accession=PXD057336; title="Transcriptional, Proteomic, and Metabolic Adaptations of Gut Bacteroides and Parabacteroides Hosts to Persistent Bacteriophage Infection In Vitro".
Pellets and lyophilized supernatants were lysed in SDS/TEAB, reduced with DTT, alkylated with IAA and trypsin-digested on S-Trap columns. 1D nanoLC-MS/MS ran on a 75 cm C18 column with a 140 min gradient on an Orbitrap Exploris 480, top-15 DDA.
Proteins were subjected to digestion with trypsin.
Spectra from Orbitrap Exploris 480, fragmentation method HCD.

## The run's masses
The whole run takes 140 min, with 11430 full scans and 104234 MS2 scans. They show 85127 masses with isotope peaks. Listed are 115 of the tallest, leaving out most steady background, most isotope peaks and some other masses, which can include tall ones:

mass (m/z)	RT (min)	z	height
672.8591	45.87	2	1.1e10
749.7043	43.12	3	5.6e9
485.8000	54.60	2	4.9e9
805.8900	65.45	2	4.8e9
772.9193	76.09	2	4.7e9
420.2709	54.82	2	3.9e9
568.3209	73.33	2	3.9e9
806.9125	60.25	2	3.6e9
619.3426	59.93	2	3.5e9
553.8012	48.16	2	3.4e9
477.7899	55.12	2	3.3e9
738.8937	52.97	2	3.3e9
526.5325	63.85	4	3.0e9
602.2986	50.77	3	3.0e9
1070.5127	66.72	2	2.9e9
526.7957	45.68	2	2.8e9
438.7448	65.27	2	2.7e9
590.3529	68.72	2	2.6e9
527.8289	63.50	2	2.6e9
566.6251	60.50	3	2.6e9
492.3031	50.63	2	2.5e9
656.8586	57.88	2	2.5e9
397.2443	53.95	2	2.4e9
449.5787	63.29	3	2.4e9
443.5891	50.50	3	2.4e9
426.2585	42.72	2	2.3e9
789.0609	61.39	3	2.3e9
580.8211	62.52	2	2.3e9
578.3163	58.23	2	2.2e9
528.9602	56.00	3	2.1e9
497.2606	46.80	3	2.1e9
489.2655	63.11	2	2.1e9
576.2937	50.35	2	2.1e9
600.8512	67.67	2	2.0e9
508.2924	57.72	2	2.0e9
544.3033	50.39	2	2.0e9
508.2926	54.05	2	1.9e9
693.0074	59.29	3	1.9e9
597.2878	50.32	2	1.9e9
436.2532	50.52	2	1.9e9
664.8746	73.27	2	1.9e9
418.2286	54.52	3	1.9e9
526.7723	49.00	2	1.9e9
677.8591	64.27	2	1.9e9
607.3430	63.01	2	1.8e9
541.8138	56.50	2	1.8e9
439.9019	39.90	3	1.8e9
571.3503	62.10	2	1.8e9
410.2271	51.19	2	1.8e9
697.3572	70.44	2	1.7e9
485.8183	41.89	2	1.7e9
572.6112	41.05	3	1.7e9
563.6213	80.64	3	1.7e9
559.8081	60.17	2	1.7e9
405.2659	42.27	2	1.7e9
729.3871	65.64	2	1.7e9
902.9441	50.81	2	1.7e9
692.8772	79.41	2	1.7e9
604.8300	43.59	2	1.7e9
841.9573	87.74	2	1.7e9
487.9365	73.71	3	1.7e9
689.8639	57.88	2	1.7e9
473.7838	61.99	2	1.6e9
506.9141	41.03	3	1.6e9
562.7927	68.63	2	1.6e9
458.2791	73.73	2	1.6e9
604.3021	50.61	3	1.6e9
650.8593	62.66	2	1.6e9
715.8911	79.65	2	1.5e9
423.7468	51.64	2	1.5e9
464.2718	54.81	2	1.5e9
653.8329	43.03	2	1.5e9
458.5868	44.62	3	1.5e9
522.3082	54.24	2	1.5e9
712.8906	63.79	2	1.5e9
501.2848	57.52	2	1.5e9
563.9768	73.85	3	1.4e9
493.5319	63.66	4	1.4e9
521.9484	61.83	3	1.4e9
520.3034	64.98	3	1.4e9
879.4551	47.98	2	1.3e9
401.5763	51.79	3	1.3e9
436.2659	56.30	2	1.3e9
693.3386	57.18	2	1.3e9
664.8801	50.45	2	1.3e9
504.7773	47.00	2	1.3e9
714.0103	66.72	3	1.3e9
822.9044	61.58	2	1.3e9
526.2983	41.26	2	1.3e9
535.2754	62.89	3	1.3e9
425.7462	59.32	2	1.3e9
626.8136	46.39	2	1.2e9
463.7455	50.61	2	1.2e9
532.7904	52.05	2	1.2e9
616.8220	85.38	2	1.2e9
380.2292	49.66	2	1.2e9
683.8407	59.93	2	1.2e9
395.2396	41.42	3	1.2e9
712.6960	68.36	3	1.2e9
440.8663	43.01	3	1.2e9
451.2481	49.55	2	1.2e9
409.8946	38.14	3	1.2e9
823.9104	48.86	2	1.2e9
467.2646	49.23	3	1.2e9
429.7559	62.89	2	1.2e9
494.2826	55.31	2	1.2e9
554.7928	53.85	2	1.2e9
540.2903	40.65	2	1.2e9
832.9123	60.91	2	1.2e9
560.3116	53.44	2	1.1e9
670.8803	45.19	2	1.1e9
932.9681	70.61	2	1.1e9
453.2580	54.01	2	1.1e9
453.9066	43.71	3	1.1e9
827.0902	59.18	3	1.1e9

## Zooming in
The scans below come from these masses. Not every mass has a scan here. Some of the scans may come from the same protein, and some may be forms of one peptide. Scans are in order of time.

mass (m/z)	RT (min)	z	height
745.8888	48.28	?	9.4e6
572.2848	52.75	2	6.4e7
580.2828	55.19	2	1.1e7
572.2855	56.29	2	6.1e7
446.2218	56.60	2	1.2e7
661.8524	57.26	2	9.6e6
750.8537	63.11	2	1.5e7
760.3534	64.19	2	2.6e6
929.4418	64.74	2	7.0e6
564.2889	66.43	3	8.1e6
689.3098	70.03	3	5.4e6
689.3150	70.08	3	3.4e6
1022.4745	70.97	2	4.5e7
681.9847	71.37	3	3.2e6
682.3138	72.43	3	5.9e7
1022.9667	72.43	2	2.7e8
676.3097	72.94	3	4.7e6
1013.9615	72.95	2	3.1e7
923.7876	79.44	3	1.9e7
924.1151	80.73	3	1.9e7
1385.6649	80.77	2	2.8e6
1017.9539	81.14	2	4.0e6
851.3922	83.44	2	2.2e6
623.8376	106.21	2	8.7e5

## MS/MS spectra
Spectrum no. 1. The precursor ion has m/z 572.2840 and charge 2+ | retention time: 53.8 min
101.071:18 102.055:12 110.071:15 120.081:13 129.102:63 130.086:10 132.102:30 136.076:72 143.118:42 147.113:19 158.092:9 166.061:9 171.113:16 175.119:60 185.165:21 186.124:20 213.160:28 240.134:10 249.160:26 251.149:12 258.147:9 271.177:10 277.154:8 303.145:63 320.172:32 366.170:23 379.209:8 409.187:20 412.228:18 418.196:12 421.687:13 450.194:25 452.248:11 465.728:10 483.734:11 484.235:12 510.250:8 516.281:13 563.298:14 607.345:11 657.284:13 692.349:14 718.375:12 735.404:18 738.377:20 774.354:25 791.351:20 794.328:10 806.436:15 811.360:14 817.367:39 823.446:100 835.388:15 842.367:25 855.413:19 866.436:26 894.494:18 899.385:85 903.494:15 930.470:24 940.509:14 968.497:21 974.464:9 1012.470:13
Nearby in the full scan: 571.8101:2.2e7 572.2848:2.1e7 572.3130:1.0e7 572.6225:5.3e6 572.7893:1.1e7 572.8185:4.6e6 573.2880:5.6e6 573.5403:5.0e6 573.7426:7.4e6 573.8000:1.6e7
Top candidate: VAHAMM[+15.9949]GQGII, probability 95%
Protein: Glutamate dehydrogenase (DWX27_17515, A0A3E4KQC1, Bacteroides intestinalis)
Peaks accounted for:
m/z 101.07: imm Q
m/z 110.07: imm H
m/z 132.10: y1
m/z 143.12: a2
m/z 171.11: b2
m/z 379.21: b4
m/z 421.69: b8++
m/z 450.19: b9++
m/z 510.25: b5
m/z 657.28: b6
m/z 835.39: b9-CH4SO
m/z 842.37: b8
m/z 899.39: b9
m/z 1012.47: b10
Another precursor seems to contribute: YRPQFYLR/2 at m/z 571.81, with y1 175.12, b2 320.17, b5 692.35, y6 823.45, b6 855.41, b7 968.50

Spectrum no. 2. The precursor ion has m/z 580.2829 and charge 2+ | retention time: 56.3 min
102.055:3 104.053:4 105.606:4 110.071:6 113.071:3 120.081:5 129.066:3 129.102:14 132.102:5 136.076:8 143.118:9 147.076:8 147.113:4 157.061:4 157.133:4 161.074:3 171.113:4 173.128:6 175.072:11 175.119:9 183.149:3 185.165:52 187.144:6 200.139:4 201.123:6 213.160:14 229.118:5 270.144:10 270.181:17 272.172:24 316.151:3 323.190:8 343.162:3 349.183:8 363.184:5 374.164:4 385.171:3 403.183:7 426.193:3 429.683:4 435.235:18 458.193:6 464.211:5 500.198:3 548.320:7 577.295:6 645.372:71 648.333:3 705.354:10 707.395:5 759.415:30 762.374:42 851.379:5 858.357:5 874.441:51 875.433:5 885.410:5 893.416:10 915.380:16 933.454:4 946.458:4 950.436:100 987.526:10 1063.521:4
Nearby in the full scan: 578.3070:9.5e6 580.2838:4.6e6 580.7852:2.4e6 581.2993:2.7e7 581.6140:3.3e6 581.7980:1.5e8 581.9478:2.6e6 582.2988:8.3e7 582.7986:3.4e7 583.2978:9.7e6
Compared with scan 1, the neutral mass is about 16.00 Da heavier. Recurring here: scan 1's b2 and y1. Moved by the same mass, divided by the ion's charge: scan 1's b8 to 858.36, b8++ to 429.68, b9 to 915.38, b9++ to 458.19.
Top candidate: VAHAM[+15.9949]M[+15.9949]GQGII, probability 90%
Protein: Glutamate dehydrogenase (DWX27_17515, A0A3E4KQC1, Bacteroides intestinalis)
Peaks accounted for:
m/z 104.05: imm M
m/z 110.07: imm H
m/z 132.10: y1
m/z 143.12: a2
m/z 171.11: b2
m/z 429.68: b8++
m/z 458.19: b9++
m/z 851.38: b9-CH4SO
m/z 858.36: b8
m/z 915.38: b9

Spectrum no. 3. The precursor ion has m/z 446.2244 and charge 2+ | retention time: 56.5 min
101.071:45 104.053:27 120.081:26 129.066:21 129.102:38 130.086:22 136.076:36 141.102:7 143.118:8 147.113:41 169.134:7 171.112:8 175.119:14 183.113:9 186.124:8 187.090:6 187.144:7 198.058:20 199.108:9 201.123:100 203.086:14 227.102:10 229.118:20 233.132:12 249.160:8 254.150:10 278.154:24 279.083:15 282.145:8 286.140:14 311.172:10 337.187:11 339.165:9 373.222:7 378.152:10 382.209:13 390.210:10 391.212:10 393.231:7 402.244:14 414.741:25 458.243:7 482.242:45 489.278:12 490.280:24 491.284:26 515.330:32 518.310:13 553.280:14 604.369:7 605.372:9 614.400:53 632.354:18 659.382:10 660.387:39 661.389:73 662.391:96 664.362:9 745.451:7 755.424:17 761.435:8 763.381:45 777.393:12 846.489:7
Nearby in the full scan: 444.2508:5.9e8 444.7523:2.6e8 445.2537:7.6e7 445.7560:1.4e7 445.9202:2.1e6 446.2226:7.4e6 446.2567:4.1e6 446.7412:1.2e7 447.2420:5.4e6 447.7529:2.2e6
Top candidate: GAN[-17.0265]IAGFMK, probability 70%
Protein: Glutamate dehydrogenase (DWX27_17515, A0A3E4KQC1, Bacteroides intestinalis), if the peptide is right
Peaks accounted for:
m/z 101.07: a2
m/z 104.05: imm M
m/z 120.08: imm F
m/z 129.07: b2
m/z 129.10: y1-H2O
m/z 130.09: y1-NH3
m/z 147.11: y1
m/z 278.15: y2
m/z 282.15: internal AN[-17.0265]I
m/z 311.17: a4
m/z 339.17: b4
m/z 482.24: y4
m/z 553.28: y5
m/z 763.38: y7

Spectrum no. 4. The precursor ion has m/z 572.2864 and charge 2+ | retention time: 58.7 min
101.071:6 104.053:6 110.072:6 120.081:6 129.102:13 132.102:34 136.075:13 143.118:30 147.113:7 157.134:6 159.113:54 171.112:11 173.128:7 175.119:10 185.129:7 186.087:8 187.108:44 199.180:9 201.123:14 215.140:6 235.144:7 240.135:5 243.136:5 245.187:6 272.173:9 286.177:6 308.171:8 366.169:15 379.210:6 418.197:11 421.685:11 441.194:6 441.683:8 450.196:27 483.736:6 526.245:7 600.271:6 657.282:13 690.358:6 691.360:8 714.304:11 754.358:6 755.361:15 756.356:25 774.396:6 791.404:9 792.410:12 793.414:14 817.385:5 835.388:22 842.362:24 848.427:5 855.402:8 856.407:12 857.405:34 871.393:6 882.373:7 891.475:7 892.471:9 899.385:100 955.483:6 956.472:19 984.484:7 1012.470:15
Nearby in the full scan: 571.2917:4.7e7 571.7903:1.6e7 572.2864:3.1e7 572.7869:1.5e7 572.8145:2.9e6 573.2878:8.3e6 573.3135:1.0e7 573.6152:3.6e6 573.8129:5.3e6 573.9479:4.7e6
The same precursor as scan 1, but 5 min later. A modification may sit on another residue here, which would move the fragments between the two sites. Recurring here: that scan's b4, b6, b8, b8++, b9, b9++, b10 and y1.
Top candidate: VAHAM[+15.9949]MGQGII, probability 95% / VAHAMM[+15.9949]GQGII, probability 5%
The fragments leave the site open.
Protein: Glutamate dehydrogenase (DWX27_17515, A0A3E4KQC1, Bacteroides intestinalis)
Peaks accounted for (best match):
m/z 101.07: imm Q
m/z 104.05: imm M
m/z 110.07: imm H
m/z 132.10: y1
m/z 143.12: a2
m/z 171.11: b2
m/z 245.19: y2
m/z 308.17: b3
m/z 379.21: b4
m/z 421.69: b8++
m/z 441.19: b9-H2O++
m/z 441.68: b9-NH3++
m/z 450.20: b9++
m/z 526.25: b5
m/z 657.28: b6
m/z 714.30: b7
m/z 835.39: b9-CH4SO
m/z 842.36: b8
m/z 871.39: a9
m/z 899.39: b9
m/z 1012.47: b10

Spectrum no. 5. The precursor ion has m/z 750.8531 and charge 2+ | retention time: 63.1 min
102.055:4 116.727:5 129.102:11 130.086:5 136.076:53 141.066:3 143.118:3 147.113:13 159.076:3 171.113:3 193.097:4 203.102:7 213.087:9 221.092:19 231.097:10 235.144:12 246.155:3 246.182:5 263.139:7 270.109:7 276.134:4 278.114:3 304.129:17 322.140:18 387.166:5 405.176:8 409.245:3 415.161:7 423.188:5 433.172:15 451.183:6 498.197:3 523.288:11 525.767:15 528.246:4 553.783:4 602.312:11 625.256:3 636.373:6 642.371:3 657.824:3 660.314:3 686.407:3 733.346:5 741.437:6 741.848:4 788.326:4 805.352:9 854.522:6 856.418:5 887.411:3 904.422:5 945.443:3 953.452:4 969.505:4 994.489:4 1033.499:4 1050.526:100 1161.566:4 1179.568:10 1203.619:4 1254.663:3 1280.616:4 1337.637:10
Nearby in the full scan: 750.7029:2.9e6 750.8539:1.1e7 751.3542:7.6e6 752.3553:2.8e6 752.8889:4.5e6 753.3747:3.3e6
Top candidate: YGTEPD[-18.0106]GYINYVK, probability 85%
Protein: Glutamate dehydrogenase (DWX27_17515, A0A3E4KQC1, Bacteroides intestinalis)
Peaks accounted for:
m/z 102.06: imm E
m/z 129.10: y1-H2O
m/z 130.09: y1-NH3
m/z 136.08: imm Y
m/z 141.07: internal GT-H2O
m/z 147.11: y1
m/z 159.08: internal GT
m/z 193.10: a2
m/z 203.10: internal TE-CO
m/z 213.09: internal TE-H2O
m/z 221.09: b2
m/z 231.10: internal TE
m/z 235.14: internal YV-CO
m/z 246.18: y2
m/z 263.14: internal YV
m/z 278.11: internal NY
m/z 304.13: b3-H2O
m/z 322.14: b3
m/z 409.25: y3
m/z 415.16: internal PD[-18.0106]GY
m/z 423.19: a4
m/z 433.17: b4-H2O
m/z 451.18: b4
m/z 523.29: y4
m/z 525.77: y9++
m/z 528.25: internal PD[-18.0106]GYI
m/z 636.37: y5
m/z 660.31: y12-H2O++
m/z 741.85: parent-H2O++
m/z 1033.50: y9-NH3
m/z 1050.53: y9
m/z 1161.57: y10-H2O
m/z 1179.57: y10
m/z 1280.62: y11
m/z 1337.64: y12

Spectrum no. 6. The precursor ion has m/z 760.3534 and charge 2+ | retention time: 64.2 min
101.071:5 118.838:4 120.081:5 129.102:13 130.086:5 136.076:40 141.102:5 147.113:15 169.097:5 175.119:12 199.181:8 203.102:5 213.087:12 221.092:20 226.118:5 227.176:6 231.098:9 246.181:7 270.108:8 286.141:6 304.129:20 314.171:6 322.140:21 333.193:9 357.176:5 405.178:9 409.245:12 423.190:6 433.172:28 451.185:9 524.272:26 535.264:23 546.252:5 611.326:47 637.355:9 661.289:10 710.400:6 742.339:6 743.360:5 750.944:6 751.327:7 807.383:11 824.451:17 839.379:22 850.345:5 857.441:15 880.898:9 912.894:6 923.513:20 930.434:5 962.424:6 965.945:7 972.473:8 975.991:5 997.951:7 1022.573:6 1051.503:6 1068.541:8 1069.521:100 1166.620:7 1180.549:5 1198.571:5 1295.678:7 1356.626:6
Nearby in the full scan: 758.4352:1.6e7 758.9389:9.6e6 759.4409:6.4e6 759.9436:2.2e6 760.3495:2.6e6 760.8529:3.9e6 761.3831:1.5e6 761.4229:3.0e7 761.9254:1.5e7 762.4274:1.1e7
Relative to scan 5, the neutral mass is about 19.00 Da heavier. Recurring here: scan 5's b2, b3, b4, y1, y2 and y3. Shifted by that mass, divided by the ion's charge: that scan's y9 to 1069.52, y9++ to 535.26, y10 to 1198.57, y12 to 1356.63.
Top candidate: YGTEPDGYIN[+0.9840]YVK, probability 99%
Protein: Glutamate dehydrogenase (DWX27_17515, A0A3E4KQC1, Bacteroides intestinalis)
Peaks accounted for:
m/z 129.10: y1-H2O
m/z 130.09: y1-NH3
m/z 136.08: imm Y
m/z 147.11: y1
m/z 203.10: internal TE-CO
m/z 213.09: internal PD
m/z 221.09: b2
m/z 231.10: internal TE
m/z 246.18: y2
m/z 270.11: internal PDG
m/z 304.13: b3-H2O
m/z 322.14: b3
m/z 409.25: y3
m/z 423.19: a4
m/z 433.17: b4-H2O
m/z 451.19: b4
m/z 524.27: y4
m/z 535.26: y9++
m/z 637.36: y5
m/z 857.44: y7
m/z 972.47: y8
m/z 1051.50: y9-H2O
m/z 1069.52: y9
m/z 1180.55: y10-H2O
m/z 1198.57: y10
m/z 1356.63: y12

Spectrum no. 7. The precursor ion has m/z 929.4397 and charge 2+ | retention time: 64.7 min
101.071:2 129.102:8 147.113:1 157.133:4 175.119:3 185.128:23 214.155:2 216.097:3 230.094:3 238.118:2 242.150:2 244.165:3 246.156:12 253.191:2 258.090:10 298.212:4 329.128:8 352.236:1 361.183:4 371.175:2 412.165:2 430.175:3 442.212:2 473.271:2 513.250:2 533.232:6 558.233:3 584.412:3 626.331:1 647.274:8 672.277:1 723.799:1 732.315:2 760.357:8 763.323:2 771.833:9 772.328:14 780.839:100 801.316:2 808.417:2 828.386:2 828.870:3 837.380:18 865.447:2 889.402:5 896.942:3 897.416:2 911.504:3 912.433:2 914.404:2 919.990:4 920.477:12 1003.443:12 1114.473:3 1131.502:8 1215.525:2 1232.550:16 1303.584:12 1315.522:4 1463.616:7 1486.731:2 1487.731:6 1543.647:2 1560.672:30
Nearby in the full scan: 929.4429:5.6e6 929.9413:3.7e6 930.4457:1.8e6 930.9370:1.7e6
Top candidate: IALPC[+57.0215]ATQNELNGDDAR, probability 99%
Protein: Glutamate dehydrogenase (DWX27_17515, A0A3E4KQC1, Bacteroides intestinalis)
Peaks accounted for:
m/z 101.07: imm Q
m/z 157.13: a2
m/z 175.12: y1
m/z 185.13: b2
m/z 230.09: internal PC[+57.0215]-CO
m/z 246.16: y2
m/z 258.09: internal PC[+57.0215]
m/z 298.21: b3
m/z 329.13: internal PC[+57.0215]A
m/z 361.18: y3
m/z 371.18: internal LPC[+57.0215]
m/z 430.18: internal PC[+57.0215]AT
m/z 442.21: internal ALPC[+57.0215]
m/z 533.23: y5
m/z 558.23: internal PC[+57.0215]ATQ
m/z 626.33: b6
m/z 647.27: y6
m/z 672.28: internal PC[+57.0215]ATQN
m/z 723.80: y13-NH3++
m/z 732.32: y13++
m/z 760.36: y7
m/z 771.83: y14-H2O++
m/z 772.33: y14-NH3++
m/z 780.84: y14++
m/z 828.87: y15-NH3++
m/z 837.38: y15++
m/z 889.40: y8
m/z 1003.44: y9
m/z 1114.47: y10-NH3
m/z 1131.50: y10
m/z 1215.53: y11-NH3
m/z 1232.55: y11
m/z 1303.58: y12
m/z 1463.62: y13
m/z 1543.65: y14-NH3
m/z 1560.67: y14

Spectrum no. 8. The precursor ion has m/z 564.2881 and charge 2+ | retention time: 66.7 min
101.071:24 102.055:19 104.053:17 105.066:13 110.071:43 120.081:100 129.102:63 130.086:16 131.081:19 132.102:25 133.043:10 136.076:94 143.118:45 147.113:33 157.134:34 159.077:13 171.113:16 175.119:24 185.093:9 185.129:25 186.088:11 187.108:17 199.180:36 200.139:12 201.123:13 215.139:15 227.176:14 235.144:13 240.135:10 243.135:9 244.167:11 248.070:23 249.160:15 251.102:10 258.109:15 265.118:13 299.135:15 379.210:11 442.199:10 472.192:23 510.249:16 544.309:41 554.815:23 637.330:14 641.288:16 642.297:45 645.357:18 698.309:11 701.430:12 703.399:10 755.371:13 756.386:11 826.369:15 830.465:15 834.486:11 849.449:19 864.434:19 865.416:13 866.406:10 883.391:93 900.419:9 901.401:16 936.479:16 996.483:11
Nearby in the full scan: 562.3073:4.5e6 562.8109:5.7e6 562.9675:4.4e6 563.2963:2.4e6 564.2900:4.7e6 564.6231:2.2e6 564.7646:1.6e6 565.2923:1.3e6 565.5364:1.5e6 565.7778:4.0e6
Against scan 1, this peptide measures about 15.99 Da lighter. Shared peaks include that scan's b2, b4, b5 and y1. Moved by the same mass, divided by the ion's charge: that scan's b6 to 641.29, b8 to 826.37, b9 to 883.39, b9++ to 442.20, b10 to 996.48.
Top candidate: VAHAMMGQGII, probability 99%
Protein: Glutamate dehydrogenase (DWX27_17515, A0A3E4KQC1, Bacteroides intestinalis)
Peaks accounted for:
m/z 101.07: imm Q
m/z 104.05: imm M
m/z 110.07: imm H
m/z 132.10: y1
m/z 143.12: a2
m/z 171.11: b2
m/z 227.18: y2-H2O
m/z 379.21: b4
m/z 442.20: b9++
m/z 510.25: b5
m/z 641.29: b6
m/z 698.31: b7
m/z 826.37: b8
m/z 883.39: b9
m/z 996.48: b10

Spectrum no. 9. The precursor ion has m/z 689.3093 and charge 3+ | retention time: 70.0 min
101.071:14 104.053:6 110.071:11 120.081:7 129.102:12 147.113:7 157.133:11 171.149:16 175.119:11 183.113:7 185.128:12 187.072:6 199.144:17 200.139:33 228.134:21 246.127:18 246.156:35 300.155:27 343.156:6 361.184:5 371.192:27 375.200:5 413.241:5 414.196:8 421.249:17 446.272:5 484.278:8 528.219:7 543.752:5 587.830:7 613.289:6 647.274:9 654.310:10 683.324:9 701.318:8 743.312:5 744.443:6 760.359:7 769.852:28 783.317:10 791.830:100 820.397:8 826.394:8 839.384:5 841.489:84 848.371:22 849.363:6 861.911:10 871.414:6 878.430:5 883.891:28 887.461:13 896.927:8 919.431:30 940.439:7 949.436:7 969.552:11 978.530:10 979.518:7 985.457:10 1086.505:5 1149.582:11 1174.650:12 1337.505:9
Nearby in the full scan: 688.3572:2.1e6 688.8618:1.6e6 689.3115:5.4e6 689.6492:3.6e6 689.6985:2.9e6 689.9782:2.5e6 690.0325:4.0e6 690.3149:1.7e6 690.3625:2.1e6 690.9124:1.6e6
Against scan 7, this peptide measures about 208.04 Da heavier. Recurring here: that scan's y1, y2, y3, y6 and y7.
Top candidate: ADIALPC[+57.0215]ATQNELNGDDAR plus a sodium ion in place of a proton (+21.982 Da), site not determined, probability 90%
Protein: Glutamate dehydrogenase (DWX27_17515, A0A3E4KQC1, Bacteroides intestinalis)
Peaks accounted for:
m/z 101.07: imm Q
m/z 175.12: y1
m/z 187.07: b2
m/z 246.16: y2
m/z 300.16: b3
m/z 361.18: y3
m/z 371.19: b4
m/z 413.24: internal DIAL
m/z 484.28: b5
m/z 647.27: y6
m/z 743.31: y13++
m/z 760.36: y7
m/z 783.32: y14-NH3++
m/z 791.83: y14++
m/z 848.37: y15++
m/z 883.89: y16++
m/z 940.44: y17++

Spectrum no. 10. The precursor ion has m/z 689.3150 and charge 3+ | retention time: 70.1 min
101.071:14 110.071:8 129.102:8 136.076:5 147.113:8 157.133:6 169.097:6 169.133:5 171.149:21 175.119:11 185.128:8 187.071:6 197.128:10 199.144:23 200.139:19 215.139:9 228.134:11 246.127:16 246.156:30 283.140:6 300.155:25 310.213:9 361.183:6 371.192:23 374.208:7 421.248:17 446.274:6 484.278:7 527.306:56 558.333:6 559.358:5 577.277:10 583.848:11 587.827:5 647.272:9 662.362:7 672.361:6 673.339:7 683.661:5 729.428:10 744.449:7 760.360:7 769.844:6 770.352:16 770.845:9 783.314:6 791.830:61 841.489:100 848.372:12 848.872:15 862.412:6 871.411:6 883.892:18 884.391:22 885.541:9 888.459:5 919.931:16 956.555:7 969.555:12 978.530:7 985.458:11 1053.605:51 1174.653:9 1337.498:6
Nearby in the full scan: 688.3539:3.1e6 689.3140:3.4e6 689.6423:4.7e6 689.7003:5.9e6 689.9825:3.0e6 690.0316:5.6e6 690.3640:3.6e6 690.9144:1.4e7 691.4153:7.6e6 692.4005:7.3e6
Same precursor as scan 9 and at about the same time. The peaks in common include that scan's y1, y2, y3, y6, y7, y14++, y15++ and y16++.
Top candidate: ADIALPC[+57.0215]ATQNELNGDDAR with a sodium ion in place of a proton (+21.982 Da); the site is not settled, probability 90%
Protein: Glutamate dehydrogenase (DWX27_17515, A0A3E4KQC1, Bacteroides intestinalis)
Peaks accounted for:
m/z 101.07: imm Q
m/z 175.12: y1
m/z 187.07: b2
m/z 246.16: y2
m/z 300.16: b3
m/z 361.18: y3
m/z 371.19: b4
m/z 484.28: b5
m/z 647.27: y6
m/z 760.36: y7
m/z 783.31: y14-NH3++
m/z 791.83: y14++
m/z 848.37: y15++
m/z 848.87: y15++ isotope
m/z 883.89: y16++
m/z 884.39: y16++ isotope

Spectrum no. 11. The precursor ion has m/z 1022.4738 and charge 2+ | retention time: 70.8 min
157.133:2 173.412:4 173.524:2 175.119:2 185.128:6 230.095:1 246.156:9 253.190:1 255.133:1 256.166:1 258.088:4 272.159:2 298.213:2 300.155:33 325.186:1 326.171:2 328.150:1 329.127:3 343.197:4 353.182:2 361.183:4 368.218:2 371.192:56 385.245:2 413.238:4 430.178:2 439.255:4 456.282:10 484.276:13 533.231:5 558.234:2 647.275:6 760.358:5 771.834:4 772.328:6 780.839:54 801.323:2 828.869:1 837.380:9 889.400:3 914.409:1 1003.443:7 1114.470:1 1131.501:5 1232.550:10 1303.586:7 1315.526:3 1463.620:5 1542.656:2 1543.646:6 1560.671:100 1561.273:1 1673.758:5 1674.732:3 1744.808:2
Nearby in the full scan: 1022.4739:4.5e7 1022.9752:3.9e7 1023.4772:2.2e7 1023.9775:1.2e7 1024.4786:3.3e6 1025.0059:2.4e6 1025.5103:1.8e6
Compared with scan 9, the neutral mass is about 21.97 Da lighter. Recurring here: that scan's b3, b4, b5, y1, y2, y3, y6 and y7. Moved by the same mass, divided by the ion's charge: that scan's y14++ to 780.84, y15++ to 837.38.
Top candidate: ADIALPC[+57.0215]ATQNELNGDDAR, probability 99%
Protein: Glutamate dehydrogenase (DWX27_17515, A0A3E4KQC1, Bacteroides intestinalis)
Peaks accounted for:
m/z 157.13: internal IA-CO
m/z 175.12: y1
m/z 185.13: internal IA
m/z 246.16: y2
m/z 272.16: a3
m/z 298.21: internal IAL
m/z 300.16: b3
m/z 329.13: internal PC[+57.0215]A
m/z 343.20: a4
m/z 353.18: b4-H2O
m/z 361.18: y3
m/z 371.19: b4
m/z 413.24: internal DIAL
m/z 430.18: internal PC[+57.0215]AT
m/z 456.28: a5
m/z 484.28: b5
m/z 533.23: y5
m/z 558.23: internal PC[+57.0215]ATQ
m/z 647.28: y6
m/z 760.36: y7
m/z 771.83: y14-H2O++
m/z 772.33: y14-NH3++
m/z 780.84: y14++
m/z 828.87: y15-NH3++
m/z 837.38: y15++
m/z 889.40: y8
m/z 1003.44: y9
m/z 1114.47: y10-NH3
m/z 1131.50: y10
m/z 1232.55: y11
m/z 1303.59: y12
m/z 1463.62: y13
m/z 1542.66: y14-H2O
m/z 1543.65: y14-NH3
m/z 1560.67: y14
m/z 1673.76: y15

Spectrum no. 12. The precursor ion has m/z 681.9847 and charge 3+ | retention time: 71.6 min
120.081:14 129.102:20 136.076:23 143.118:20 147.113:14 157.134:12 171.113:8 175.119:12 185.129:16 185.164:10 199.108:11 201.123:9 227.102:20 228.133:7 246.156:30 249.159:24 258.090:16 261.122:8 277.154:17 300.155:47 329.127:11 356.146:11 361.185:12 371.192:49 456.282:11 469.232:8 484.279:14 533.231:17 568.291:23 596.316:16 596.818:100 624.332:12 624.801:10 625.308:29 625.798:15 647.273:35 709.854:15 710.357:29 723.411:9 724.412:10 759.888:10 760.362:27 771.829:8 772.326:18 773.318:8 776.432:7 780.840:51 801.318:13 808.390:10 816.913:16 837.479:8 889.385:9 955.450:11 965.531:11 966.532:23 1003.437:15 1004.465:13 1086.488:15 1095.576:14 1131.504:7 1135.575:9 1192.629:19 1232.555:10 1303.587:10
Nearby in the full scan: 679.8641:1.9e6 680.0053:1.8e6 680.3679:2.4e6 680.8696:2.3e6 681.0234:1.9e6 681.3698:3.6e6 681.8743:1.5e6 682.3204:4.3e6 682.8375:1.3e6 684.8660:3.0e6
The same neutral mass as scan 11, in a different charge state. Shared peaks include scan 11's y5, y6, y7, y9, y10, y11, y12 and y14++.
Top candidate: ADIALPC[+57.0215]ATQNELNGDDAR, probability 99%
Protein: Glutamate dehydrogenase (DWX27_17515, A0A3E4KQC1, Bacteroides intestinalis)
Peaks accounted for:
m/z 175.12: y1
m/z 246.16: y2
m/z 300.16: b3
m/z 329.13: internal PC[+57.0215]A
m/z 361.19: y3
m/z 371.19: b4
m/z 456.28: a5
m/z 484.28: b5
m/z 533.23: y5
m/z 647.27: y6
m/z 760.36: y7
m/z 771.83: y14-H2O++
m/z 772.33: y14-NH3++
m/z 780.84: y14++
m/z 1003.44: y9
m/z 1131.50: y10
m/z 1232.56: y11
m/z 1303.59: y12

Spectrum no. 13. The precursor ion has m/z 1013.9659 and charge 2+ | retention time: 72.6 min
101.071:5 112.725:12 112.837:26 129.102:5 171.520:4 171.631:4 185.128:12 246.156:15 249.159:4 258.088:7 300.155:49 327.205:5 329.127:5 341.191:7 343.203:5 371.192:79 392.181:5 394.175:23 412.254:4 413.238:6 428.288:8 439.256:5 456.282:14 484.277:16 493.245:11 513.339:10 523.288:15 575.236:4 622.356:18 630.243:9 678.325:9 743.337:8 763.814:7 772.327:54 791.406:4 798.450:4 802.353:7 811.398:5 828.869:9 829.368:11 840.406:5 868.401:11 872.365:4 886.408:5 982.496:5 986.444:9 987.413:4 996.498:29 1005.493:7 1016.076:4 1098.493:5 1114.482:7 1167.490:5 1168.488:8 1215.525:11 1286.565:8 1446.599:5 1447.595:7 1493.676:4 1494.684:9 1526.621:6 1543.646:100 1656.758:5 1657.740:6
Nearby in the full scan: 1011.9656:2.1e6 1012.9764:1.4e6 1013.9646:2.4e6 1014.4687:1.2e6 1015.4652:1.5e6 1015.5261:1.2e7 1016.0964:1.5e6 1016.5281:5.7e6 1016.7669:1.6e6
Compared with scan 12, the neutral mass is about 17.02 Da lighter. The peaks in common include scan 12's b3, b4, b5 and y2. Moved by the same mass: that scan's y6 to 630.24, y7 to 743.34, y10 to 1114.48, y11 to 1215.53, y12 to 1286.57.
Top candidate: ADIALPC[+57.0215]ATQNELN[-17.0265]GDDAR, probability 70%
Protein: Glutamate dehydrogenase (DWX27_17515, A0A3E4KQC1, Bacteroides intestinalis), if the peptide is right
Peaks accounted for:
m/z 101.07: imm Q
m/z 185.13: internal IA
m/z 246.16: y2
m/z 300.16: b3
m/z 329.13: internal PC[+57.0215]A
m/z 371.19: b4
m/z 413.24: internal DIAL
m/z 456.28: a5
m/z 484.28: b5
m/z 630.24: y6
m/z 743.34: y7
m/z 763.81: y14-NH3++
m/z 772.33: y14++
m/z 828.87: y15++
m/z 829.37: y15++ isotope
m/z 872.37: y8
m/z 1114.48: y10
m/z 1215.53: y11
m/z 1286.57: y12
m/z 1446.60: y13
m/z 1447.60: y13 isotope
m/z 1494.68: b14
m/z 1526.62: y14-NH3
m/z 1543.65: y14

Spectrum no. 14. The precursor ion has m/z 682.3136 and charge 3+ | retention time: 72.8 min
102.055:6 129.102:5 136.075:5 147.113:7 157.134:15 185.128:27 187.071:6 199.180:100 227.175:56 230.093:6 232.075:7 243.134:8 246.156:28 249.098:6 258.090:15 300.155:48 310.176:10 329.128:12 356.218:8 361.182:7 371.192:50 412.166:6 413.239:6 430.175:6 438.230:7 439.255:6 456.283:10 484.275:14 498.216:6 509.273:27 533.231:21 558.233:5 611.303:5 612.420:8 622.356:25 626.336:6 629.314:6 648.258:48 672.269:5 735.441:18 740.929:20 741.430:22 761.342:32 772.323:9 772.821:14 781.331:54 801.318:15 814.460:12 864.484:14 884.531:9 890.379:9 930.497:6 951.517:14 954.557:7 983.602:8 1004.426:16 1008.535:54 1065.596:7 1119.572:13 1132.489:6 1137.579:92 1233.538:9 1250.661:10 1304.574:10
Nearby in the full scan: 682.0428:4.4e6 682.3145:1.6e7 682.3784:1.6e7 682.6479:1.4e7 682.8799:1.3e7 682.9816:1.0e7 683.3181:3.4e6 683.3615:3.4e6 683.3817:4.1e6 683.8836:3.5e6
Compared with scan 11, this peptide measures about 0.99 Da heavier. Recurring here: scan 11's b3, b4, b5, y2, y3 and y5. Shifted by that mass: that scan's y6 to 648.26, y7 to 761.34, y8 to 890.38, y9 to 1004.43, y10 to 1132.49.
Top candidate: ADIALPC[+57.0215]ATQNELN[+0.9840]GDDAR, probability 99%
Protein: Glutamate dehydrogenase (DWX27_17515, A0A3E4KQC1, Bacteroides intestinalis)
Peaks accounted for:
m/z 102.06: imm E
m/z 187.07: b2
m/z 230.09: y4-NH3++
m/z 246.16: y2
m/z 300.16: b3
m/z 329.13: internal PC[+57.0215]A
m/z 361.18: y3
m/z 371.19: b4
m/z 413.24: internal DIAL
m/z 430.18: internal PC[+57.0215]AT
m/z 456.28: a5
m/z 484.28: b5
m/z 533.23: y5
m/z 558.23: y10-NH3++
m/z 648.26: y6
m/z 761.34: y7
m/z 772.32: y14-H2O++
m/z 772.82: y14-NH3++
m/z 781.33: y14++
m/z 890.38: y8
m/z 1004.43: y9
m/z 1132.49: y10
m/z 1233.54: y11
m/z 1304.57: y12

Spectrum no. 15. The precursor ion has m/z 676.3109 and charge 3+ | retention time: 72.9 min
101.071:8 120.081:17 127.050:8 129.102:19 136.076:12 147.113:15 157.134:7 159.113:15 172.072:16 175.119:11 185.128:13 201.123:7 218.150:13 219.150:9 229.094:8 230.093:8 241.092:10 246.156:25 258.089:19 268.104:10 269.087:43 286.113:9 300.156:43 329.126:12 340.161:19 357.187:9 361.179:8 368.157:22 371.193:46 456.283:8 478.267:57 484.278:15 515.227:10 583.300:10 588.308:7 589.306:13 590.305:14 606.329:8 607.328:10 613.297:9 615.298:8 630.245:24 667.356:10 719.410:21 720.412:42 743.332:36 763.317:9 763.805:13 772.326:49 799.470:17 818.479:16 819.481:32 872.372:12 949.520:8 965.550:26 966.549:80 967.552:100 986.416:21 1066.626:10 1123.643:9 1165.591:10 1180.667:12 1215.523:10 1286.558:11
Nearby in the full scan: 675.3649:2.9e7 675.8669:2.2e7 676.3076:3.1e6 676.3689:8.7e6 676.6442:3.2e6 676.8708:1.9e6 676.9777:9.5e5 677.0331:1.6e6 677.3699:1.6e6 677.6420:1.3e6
Compared with scan 12, the neutral mass is about 17.02 Da lighter. The peaks in common include scan 12's b3, b4, b5, y1, y2 and y3. Moved by the same mass: that scan's y6 to 630.25, y7 to 743.33, y9 to 986.42, y11 to 1215.52, y12 to 1286.56.
Top candidate: ADIALPC[+57.0215]ATQNELN[-17.0265]GDDAR, probability 70%
Protein: Glutamate dehydrogenase (DWX27_17515, A0A3E4KQC1, Bacteroides intestinalis), if the peptide is right
Peaks accounted for:
m/z 101.07: imm Q
m/z 175.12: y1
m/z 230.09: y4-NH3++
m/z 246.16: y2
m/z 300.16: b3
m/z 329.13: internal PC[+57.0215]A
m/z 361.18: y3
m/z 371.19: b4
m/z 456.28: a5
m/z 484.28: b5
m/z 630.25: y6
m/z 743.33: y7
m/z 763.32: y14-H2O++
m/z 763.81: y14-NH3++
m/z 772.33: y14++
m/z 872.37: y8
m/z 986.42: y9
m/z 1215.52: y11
m/z 1286.56: y12

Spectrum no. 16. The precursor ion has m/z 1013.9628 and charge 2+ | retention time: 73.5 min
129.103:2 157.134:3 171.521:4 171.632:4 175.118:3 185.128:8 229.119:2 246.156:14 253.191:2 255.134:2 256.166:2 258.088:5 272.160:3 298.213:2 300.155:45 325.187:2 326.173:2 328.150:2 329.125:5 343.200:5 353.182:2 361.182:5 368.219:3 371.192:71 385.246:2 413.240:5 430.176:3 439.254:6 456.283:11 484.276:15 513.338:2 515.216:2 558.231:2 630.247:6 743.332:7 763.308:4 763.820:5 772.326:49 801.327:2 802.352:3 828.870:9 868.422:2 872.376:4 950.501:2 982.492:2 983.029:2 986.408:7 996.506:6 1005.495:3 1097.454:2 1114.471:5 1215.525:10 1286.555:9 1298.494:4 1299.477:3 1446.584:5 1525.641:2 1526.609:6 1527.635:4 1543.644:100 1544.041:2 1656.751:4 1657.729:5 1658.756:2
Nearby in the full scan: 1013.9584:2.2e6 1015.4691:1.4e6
Relative to scan 12, the neutral mass is about 17.02 Da lighter. Recurring here: that scan's b3, b4, b5, y1, y2 and y3. Moved by the same mass: scan 12's y6 to 630.25, y7 to 743.33, y9 to 986.41, y10 to 1114.47, y11 to 1215.53.
Top candidate: ADIALPC[+57.0215]ATQNELN[-17.0265]GDDAR, probability 70%
Protein: Glutamate dehydrogenase (DWX27_17515, A0A3E4KQC1, Bacteroides intestinalis), if the peptide is right
Peaks accounted for:
m/z 157.13: internal IA-CO
m/z 175.12: y1
m/z 185.13: internal IA
m/z 229.12: internal DI
m/z 246.16: y2
m/z 272.16: a3
m/z 298.21: internal IAL
m/z 300.16: b3
m/z 329.13: internal PC[+57.0215]A
m/z 343.20: a4
m/z 353.18: b4-H2O
m/z 361.18: y3
m/z 371.19: b4
m/z 413.24: internal DIAL
m/z 430.18: internal PC[+57.0215]AT
m/z 456.28: a5
m/z 484.28: b5
m/z 515.22: y5-H2O
m/z 558.23: internal PC[+57.0215]ATQ
m/z 630.25: y6
m/z 743.33: y7
m/z 763.82: y14-NH3++
m/z 772.33: y14++
m/z 828.87: y15++
m/z 872.38: y8
m/z 986.41: y9
m/z 1097.45: y10-NH3
m/z 1114.47: y10
m/z 1215.53: y11
m/z 1286.56: y12
m/z 1446.58: y13
m/z 1525.64: y14-H2O
m/z 1526.61: y14-NH3
m/z 1543.64: y14

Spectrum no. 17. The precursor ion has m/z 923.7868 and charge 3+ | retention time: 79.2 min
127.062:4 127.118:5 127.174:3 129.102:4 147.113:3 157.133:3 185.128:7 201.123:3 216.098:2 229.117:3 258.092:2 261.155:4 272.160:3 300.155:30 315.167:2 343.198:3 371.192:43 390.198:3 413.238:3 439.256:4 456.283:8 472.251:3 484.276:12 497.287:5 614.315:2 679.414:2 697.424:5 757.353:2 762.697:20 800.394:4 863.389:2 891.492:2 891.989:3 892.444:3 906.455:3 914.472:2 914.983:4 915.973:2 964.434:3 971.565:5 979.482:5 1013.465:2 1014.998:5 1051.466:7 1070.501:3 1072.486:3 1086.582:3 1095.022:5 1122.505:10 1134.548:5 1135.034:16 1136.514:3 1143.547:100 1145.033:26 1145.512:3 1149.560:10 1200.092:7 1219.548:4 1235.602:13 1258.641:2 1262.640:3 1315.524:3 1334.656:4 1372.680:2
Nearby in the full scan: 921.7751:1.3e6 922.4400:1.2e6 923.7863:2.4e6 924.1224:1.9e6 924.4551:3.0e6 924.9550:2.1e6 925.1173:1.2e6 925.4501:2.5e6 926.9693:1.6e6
Against scan 11, the neutral mass is about 725.41 Da heavier. Shared peaks include that scan's b3, b4 and b5. Shifted by that mass, divided by the ion's charge: scan 11's y2 to 971.57 (y8 here), y3 to 1086.58 (y9 here), y5 to 1258.64 (y11 here), y6 to 1372.68 (y12 here), y14++ to 1143.55 (y20++ here).
Top candidate: ADIALPC[+57.0215]ATQNELNGDDARQLIENK, probability 98%
Protein: Glutamate dehydrogenase (DWX27_17515, A0A3E4KQC1, Bacteroides intestinalis)
Peaks accounted for:
m/z 129.10: y1-H2O
m/z 147.11: y1
m/z 157.13: internal IA-CO
m/z 185.13: internal IA
m/z 201.12: internal DI-CO
m/z 229.12: internal DI
m/z 258.09: internal PC[+57.0215]
m/z 261.16: y2
m/z 272.16: a3
m/z 300.16: b3
m/z 343.20: a4
m/z 371.19: b4
m/z 390.20: y3
m/z 413.24: internal DIAL
m/z 456.28: a5
m/z 484.28: b5
m/z 971.57: y8
m/z 979.48: y17++
m/z 1013.47: b19++
m/z 1015.00: y18++
m/z 1086.58: y9
m/z 1095.02: y19++
m/z 1135.03: y20-NH3++
m/z 1143.55: y20++
m/z 1200.09: y21++
m/z 1235.60: y22++
m/z 1258.64: y11
m/z 1372.68: y12

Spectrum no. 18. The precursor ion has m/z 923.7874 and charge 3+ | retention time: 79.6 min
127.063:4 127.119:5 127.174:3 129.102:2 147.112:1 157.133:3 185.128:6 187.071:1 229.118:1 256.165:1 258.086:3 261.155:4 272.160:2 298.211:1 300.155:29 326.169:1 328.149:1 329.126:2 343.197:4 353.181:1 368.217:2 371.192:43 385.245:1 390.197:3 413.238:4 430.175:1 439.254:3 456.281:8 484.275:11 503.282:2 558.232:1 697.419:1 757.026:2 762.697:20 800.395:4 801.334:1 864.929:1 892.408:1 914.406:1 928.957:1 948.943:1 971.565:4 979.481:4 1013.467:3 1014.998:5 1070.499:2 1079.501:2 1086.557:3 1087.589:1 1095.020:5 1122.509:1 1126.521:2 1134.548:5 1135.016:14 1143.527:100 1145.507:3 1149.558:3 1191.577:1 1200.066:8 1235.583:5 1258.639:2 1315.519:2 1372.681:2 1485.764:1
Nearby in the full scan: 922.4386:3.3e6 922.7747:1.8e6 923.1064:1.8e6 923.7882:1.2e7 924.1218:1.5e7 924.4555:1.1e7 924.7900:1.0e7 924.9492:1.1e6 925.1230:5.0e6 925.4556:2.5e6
Same precursor as scan 17 and at about the same time. The peaks in common include scan 17's y2, y3, y8, y11, y12, y17++, y18++ and y19++.
Top candidate: ADIALPC[+57.0215]ATQNELNGDDARQLIENK, probability 99%
Protein: Glutamate dehydrogenase (DWX27_17515, A0A3E4KQC1, Bacteroides intestinalis)
Peaks accounted for:
m/z 129.10: y1-H2O
m/z 147.11: y1
m/z 157.13: internal IA-CO
m/z 185.13: internal IA
m/z 187.07: b2
m/z 229.12: internal DI
m/z 261.16: y2
m/z 272.16: a3
m/z 298.21: internal IAL
m/z 300.16: b3
m/z 329.13: internal PC[+57.0215]A
m/z 343.20: a4
m/z 353.18: b4-H2O
m/z 371.19: b4
m/z 390.20: y3
m/z 413.24: internal DIAL
m/z 430.18: internal PC[+57.0215]AT
m/z 456.28: a5
m/z 484.28: b5
m/z 503.28: y4
m/z 558.23: internal PC[+57.0215]ATQ
m/z 864.93: y15++
m/z 928.96: y16++
m/z 971.57: y8
m/z 979.48: y17++
m/z 1013.47: b19++
m/z 1015.00: y18++
m/z 1095.02: y19++
m/z 1191.58: y21-NH3++
m/z 1258.64: y11
m/z 1372.68: y12
m/z 1485.76: y13

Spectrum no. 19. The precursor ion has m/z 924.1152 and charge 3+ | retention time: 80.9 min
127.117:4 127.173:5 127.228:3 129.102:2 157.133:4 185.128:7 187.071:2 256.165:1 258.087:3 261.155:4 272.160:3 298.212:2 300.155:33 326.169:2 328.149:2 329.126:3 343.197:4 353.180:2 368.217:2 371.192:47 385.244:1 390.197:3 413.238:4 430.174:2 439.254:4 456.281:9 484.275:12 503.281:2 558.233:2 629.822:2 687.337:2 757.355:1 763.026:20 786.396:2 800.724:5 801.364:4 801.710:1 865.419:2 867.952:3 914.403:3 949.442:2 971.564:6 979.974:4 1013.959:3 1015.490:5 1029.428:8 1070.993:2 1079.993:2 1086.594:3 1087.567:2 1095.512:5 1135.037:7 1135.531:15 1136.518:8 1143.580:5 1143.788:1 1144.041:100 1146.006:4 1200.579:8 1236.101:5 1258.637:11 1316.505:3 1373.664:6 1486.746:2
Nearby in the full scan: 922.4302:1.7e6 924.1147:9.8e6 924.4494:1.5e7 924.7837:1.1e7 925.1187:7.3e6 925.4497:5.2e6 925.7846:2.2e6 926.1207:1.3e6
Compared with scan 18, the neutral mass is about 0.98 Da heavier. Shared peaks include that scan's b3, b4, b5, y2, y3, y4, y8 and y11. Shifted by that mass, divided by the ion's charge: that scan's b19++ to 1013.96, y12 to 1373.66, y13 to 1486.75, y15++ to 865.42, y17++ to 979.97.
Top candidate: ADIALPC[+57.0215]ATQNELN[+0.9840]GDDARQLIENK, probability 99%
Protein: Glutamate dehydrogenase (DWX27_17515, A0A3E4KQC1, Bacteroides intestinalis)
Peaks accounted for:
m/z 129.10: y1-H2O
m/z 157.13: internal IA-CO
m/z 185.13: internal IA
m/z 187.07: b2
m/z 261.16: y2
m/z 272.16: a3
m/z 298.21: internal IAL
m/z 300.16: b3
m/z 329.13: internal PC[+57.0215]A
m/z 343.20: a4
m/z 353.18: b4-H2O
m/z 371.19: b4
m/z 390.20: y3
m/z 413.24: internal DIAL
m/z 430.17: internal PC[+57.0215]AT
m/z 456.28: a5
m/z 484.28: b5
m/z 503.28: y4
m/z 558.23: internal PC[+57.0215]ATQ
m/z 629.82: y11++
m/z 687.34: y12++
m/z 865.42: y15++
m/z 971.56: y8
m/z 979.97: y17++
m/z 1013.96: b19++
m/z 1015.49: y18++
m/z 1086.59: y9
m/z 1095.51: y19++
m/z 1135.04: y20-H2O++
m/z 1135.53: y20-H2O++ isotope
m/z 1144.04: y20++
m/z 1200.58: y21++
m/z 1236.10: y22++
m/z 1258.64: y11
m/z 1373.66: y12
m/z 1486.75: y13

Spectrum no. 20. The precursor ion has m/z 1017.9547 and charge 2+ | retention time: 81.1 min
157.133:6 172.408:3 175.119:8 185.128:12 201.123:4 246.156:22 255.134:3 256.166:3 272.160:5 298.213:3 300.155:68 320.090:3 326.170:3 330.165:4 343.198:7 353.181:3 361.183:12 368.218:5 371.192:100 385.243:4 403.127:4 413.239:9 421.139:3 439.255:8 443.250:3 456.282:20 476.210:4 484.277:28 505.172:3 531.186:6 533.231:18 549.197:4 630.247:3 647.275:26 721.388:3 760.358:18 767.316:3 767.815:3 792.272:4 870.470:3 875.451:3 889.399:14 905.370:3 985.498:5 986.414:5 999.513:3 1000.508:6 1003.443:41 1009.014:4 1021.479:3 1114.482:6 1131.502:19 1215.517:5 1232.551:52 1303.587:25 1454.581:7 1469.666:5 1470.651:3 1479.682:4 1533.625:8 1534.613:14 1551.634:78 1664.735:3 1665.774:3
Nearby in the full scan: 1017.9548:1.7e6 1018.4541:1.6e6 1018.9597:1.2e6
Compared with scan 12, this peptide measures about 9.04 Da lighter. Shared peaks include scan 12's y3, y5, y6, y7, y9, y10, y11 and y12.
Top candidate: ADIALPC[+47.9847]ATQNELNGDDAR, probability 90%
Protein: Glutamate dehydrogenase (DWX27_17515, A0A3E4KQC1, Bacteroides intestinalis)
Peaks accounted for:
m/z 157.13: internal IA-CO
m/z 175.12: y1
m/z 185.13: internal IA
m/z 246.16: y2
m/z 272.16: a3
m/z 298.21: internal IAL
m/z 300.16: b3
m/z 320.09: internal PC[+47.9847]A
m/z 343.20: a4
m/z 353.18: b4-H2O
m/z 361.18: y3
m/z 371.19: b4
m/z 413.24: internal DIAL
m/z 421.14: internal PC[+47.9847]AT
m/z 456.28: a5
m/z 476.21: y4
m/z 484.28: b5
m/z 533.23: y5
m/z 549.20: internal PC[+47.9847]ATQ
m/z 630.25: y6-NH3
m/z 647.28: y6
m/z 760.36: y7
m/z 767.32: y14-H2O++
m/z 767.82: y14-NH3++
m/z 889.40: y8
m/z 986.41: y9-NH3
m/z 1003.44: y9
m/z 1114.48: y10-NH3
m/z 1131.50: y10
m/z 1215.52: y11-NH3
m/z 1232.55: y11
m/z 1303.59: y12
m/z 1454.58: y13
m/z 1533.63: y14-H2O
m/z 1534.61: y14-NH3
m/z 1551.63: y14

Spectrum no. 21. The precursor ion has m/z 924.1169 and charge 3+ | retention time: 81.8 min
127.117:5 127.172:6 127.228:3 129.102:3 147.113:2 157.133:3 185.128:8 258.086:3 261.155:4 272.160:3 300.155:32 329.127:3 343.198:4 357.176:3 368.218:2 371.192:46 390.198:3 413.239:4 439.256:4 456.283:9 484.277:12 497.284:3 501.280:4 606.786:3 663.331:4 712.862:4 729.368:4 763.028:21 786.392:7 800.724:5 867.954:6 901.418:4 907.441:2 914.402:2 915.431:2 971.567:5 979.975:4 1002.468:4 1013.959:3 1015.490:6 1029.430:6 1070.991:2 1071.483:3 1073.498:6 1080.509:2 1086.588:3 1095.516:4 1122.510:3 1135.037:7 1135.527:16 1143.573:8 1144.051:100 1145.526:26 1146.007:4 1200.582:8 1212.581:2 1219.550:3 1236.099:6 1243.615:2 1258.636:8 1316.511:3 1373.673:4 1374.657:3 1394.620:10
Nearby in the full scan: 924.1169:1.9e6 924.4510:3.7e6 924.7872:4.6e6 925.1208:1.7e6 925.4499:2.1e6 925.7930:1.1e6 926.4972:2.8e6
Same precursor as scan 19. The peaks in common include that scan's y9, y11, y12, y17++, y18++, y19++, y21++ and y22++.
Top candidate: ADIALPC[+57.0215]ATQNELN[+0.9840]GDDARQLIENK, probability 95%
Protein: Glutamate dehydrogenase (DWX27_17515, A0A3E4KQC1, Bacteroides intestinalis)
Peaks accounted for:
m/z 129.10: y1-H2O
m/z 147.11: y1
m/z 157.13: internal IA-CO
m/z 185.13: internal IA
m/z 261.16: y2
m/z 272.16: a3
m/z 300.16: b3
m/z 329.13: internal PC[+57.0215]A
m/z 343.20: a4
m/z 357.18: internal NEL
m/z 371.19: b4
m/z 390.20: y3
m/z 413.24: internal DIAL
m/z 456.28: a5
m/z 484.28: b5
m/z 971.57: y8
m/z 979.98: y17++
m/z 1013.96: b19++
m/z 1015.49: y18++
m/z 1086.59: y9
m/z 1095.52: y19++
m/z 1135.04: y20-H2O++
m/z 1135.53: y20-NH3++
m/z 1200.58: y21++
m/z 1236.10: y22++
m/z 1258.64: y11
m/z 1373.67: y12

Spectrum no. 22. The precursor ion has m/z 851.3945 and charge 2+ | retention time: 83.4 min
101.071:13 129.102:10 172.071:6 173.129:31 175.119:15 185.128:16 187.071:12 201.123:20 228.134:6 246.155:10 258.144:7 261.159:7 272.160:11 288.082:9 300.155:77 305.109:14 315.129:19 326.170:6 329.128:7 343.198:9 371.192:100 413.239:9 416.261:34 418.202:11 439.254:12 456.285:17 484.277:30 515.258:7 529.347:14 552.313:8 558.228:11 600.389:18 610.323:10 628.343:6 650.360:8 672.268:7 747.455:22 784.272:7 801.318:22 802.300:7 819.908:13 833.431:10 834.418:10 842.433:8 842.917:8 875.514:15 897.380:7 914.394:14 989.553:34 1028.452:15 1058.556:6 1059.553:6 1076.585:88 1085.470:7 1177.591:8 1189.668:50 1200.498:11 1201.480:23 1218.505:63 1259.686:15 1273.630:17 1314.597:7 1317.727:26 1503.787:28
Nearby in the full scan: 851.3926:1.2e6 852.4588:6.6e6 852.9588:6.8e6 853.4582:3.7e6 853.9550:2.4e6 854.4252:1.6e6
Relative to scan 12, this peptide measures about 342.16 Da lighter. The peaks in common include scan 12's b3, b4 and b5. Moved by the same mass: scan 12's y6 to 305.11 (y3 here).
Top candidate: ADIALPC[+57.0215]ATQNELNGD, probability 80%
Protein: Glutamate dehydrogenase (DWX27_17515, A0A3E4KQC1, Bacteroides intestinalis), if the peptide is right
Peaks accounted for:
m/z 101.07: imm Q
m/z 187.07: b2
m/z 272.16: a3
m/z 288.08: y3-NH3
m/z 300.16: b3
m/z 305.11: y3
m/z 329.13: internal PC[+57.0215]A
m/z 343.20: a4
m/z 371.19: b4
m/z 413.24: internal DIAL
m/z 456.29: a5
m/z 484.28: b5
m/z 1200.50: y11-H2O
m/z 1201.48: y11-NH3
m/z 1218.51: y11

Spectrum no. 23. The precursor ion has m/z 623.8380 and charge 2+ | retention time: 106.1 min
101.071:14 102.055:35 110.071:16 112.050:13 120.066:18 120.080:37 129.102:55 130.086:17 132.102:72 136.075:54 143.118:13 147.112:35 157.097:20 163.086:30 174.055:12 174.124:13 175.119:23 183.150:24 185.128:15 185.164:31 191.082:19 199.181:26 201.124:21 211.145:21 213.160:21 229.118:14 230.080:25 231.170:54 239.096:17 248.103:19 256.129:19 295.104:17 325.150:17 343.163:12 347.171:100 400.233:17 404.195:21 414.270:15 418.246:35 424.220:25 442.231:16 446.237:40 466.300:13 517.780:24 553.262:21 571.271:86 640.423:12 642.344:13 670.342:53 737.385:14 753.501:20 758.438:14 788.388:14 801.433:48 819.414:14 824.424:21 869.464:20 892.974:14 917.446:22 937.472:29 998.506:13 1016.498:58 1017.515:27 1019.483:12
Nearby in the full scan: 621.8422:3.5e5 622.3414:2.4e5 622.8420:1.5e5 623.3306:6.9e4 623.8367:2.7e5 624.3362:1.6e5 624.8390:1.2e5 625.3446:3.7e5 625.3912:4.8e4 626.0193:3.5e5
Top candidate: not identified

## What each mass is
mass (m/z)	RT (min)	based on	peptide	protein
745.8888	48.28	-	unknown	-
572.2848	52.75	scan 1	VAHAMM[+15.9949]GQGII	Glutamate dehydrogenase (A0A3E4KQC1)
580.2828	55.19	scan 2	VAHAM[+15.9949]M[+15.9949]GQGII	Glutamate dehydrogenase (A0A3E4KQC1)
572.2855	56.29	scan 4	VAHAM[+15.9949]MGQGII (site uncertain)	Glutamate dehydrogenase (A0A3E4KQC1)
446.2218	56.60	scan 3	GAN[-17.0265]IAGFMK (uncertain)	Glutamate dehydrogenase (A0A3E4KQC1), if the peptide is right
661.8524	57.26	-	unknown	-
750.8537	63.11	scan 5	YGTEPD[-18.0106]GYINYVK	Glutamate dehydrogenase (A0A3E4KQC1)
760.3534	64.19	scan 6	YGTEPDGYIN[+0.9840]YVK	Glutamate dehydrogenase (A0A3E4KQC1)
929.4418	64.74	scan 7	IALPC[+57.0215]ATQNELNGDDAR	Glutamate dehydrogenase (A0A3E4KQC1)
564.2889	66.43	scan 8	VAHAMMGQGII	Glutamate dehydrogenase (A0A3E4KQC1)
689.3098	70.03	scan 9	ADIALPC[+57.0215]ATQNELNGDDAR and a sodium ion in place of a proton (+21.982 Da), position not fixed by the fragments	Glutamate dehydrogenase (A0A3E4KQC1)
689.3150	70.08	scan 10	ADIALPC[+57.0215]ATQNELNGDDAR plus a sodium ion in place of a proton (+21.982 Da), site not determined	Glutamate dehydrogenase (A0A3E4KQC1)
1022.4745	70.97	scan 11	ADIALPC[+57.0215]ATQNELNGDDAR	Glutamate dehydrogenase (A0A3E4KQC1)
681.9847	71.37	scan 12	ADIALPC[+57.0215]ATQNELNGDDAR	Glutamate dehydrogenase (A0A3E4KQC1)
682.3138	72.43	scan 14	ADIALPC[+57.0215]ATQNELN[+0.9840]GDDAR	Glutamate dehydrogenase (A0A3E4KQC1)
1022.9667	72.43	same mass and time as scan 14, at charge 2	ADIALPC[+57.0215]ATQNELN[+0.9840]GDDAR	Glutamate dehydrogenase (A0A3E4KQC1)
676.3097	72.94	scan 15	ADIALPC[+57.0215]ATQNELN[-17.0265]GDDAR (uncertain)	Glutamate dehydrogenase (A0A3E4KQC1), if the peptide is right
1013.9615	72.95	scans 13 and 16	ADIALPC[+57.0215]ATQNELN[-17.0265]GDDAR (uncertain)	Glutamate dehydrogenase (A0A3E4KQC1), if the peptide is right
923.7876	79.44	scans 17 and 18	ADIALPC[+57.0215]ATQNELNGDDARQLIENK	Glutamate dehydrogenase (A0A3E4KQC1)
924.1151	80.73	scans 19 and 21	ADIALPC[+57.0215]ATQNELN[+0.9840]GDDARQLIENK	Glutamate dehydrogenase (A0A3E4KQC1)
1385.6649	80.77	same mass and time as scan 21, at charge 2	ADIALPC[+57.0215]ATQNELN[+0.9840]GDDARQLIENK	Glutamate dehydrogenase (A0A3E4KQC1)
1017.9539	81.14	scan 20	ADIALPC[+47.9847]ATQNELNGDDAR	Glutamate dehydrogenase (A0A3E4KQC1)
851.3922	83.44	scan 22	ADIALPC[+57.0215]ATQNELNGD (uncertain)	Glutamate dehydrogenase (A0A3E4KQC1), if the peptide is right
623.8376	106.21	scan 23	unknown	-

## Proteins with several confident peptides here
- Scans 1, 2, 4, 5, 6, 7, 8, 9, 10, 11, 12, 14, 17, 18, 19, 20 and 21: 5 peptides of Glutamate dehydrogenase (DWX27_17515, A0A3E4KQC1, Bacteroides intestinalis). These scans cover residues 312-336, 413-425 and 435-445 of its 445 residues. Scans 3, 13, 15, 16 and 22 may belong here too.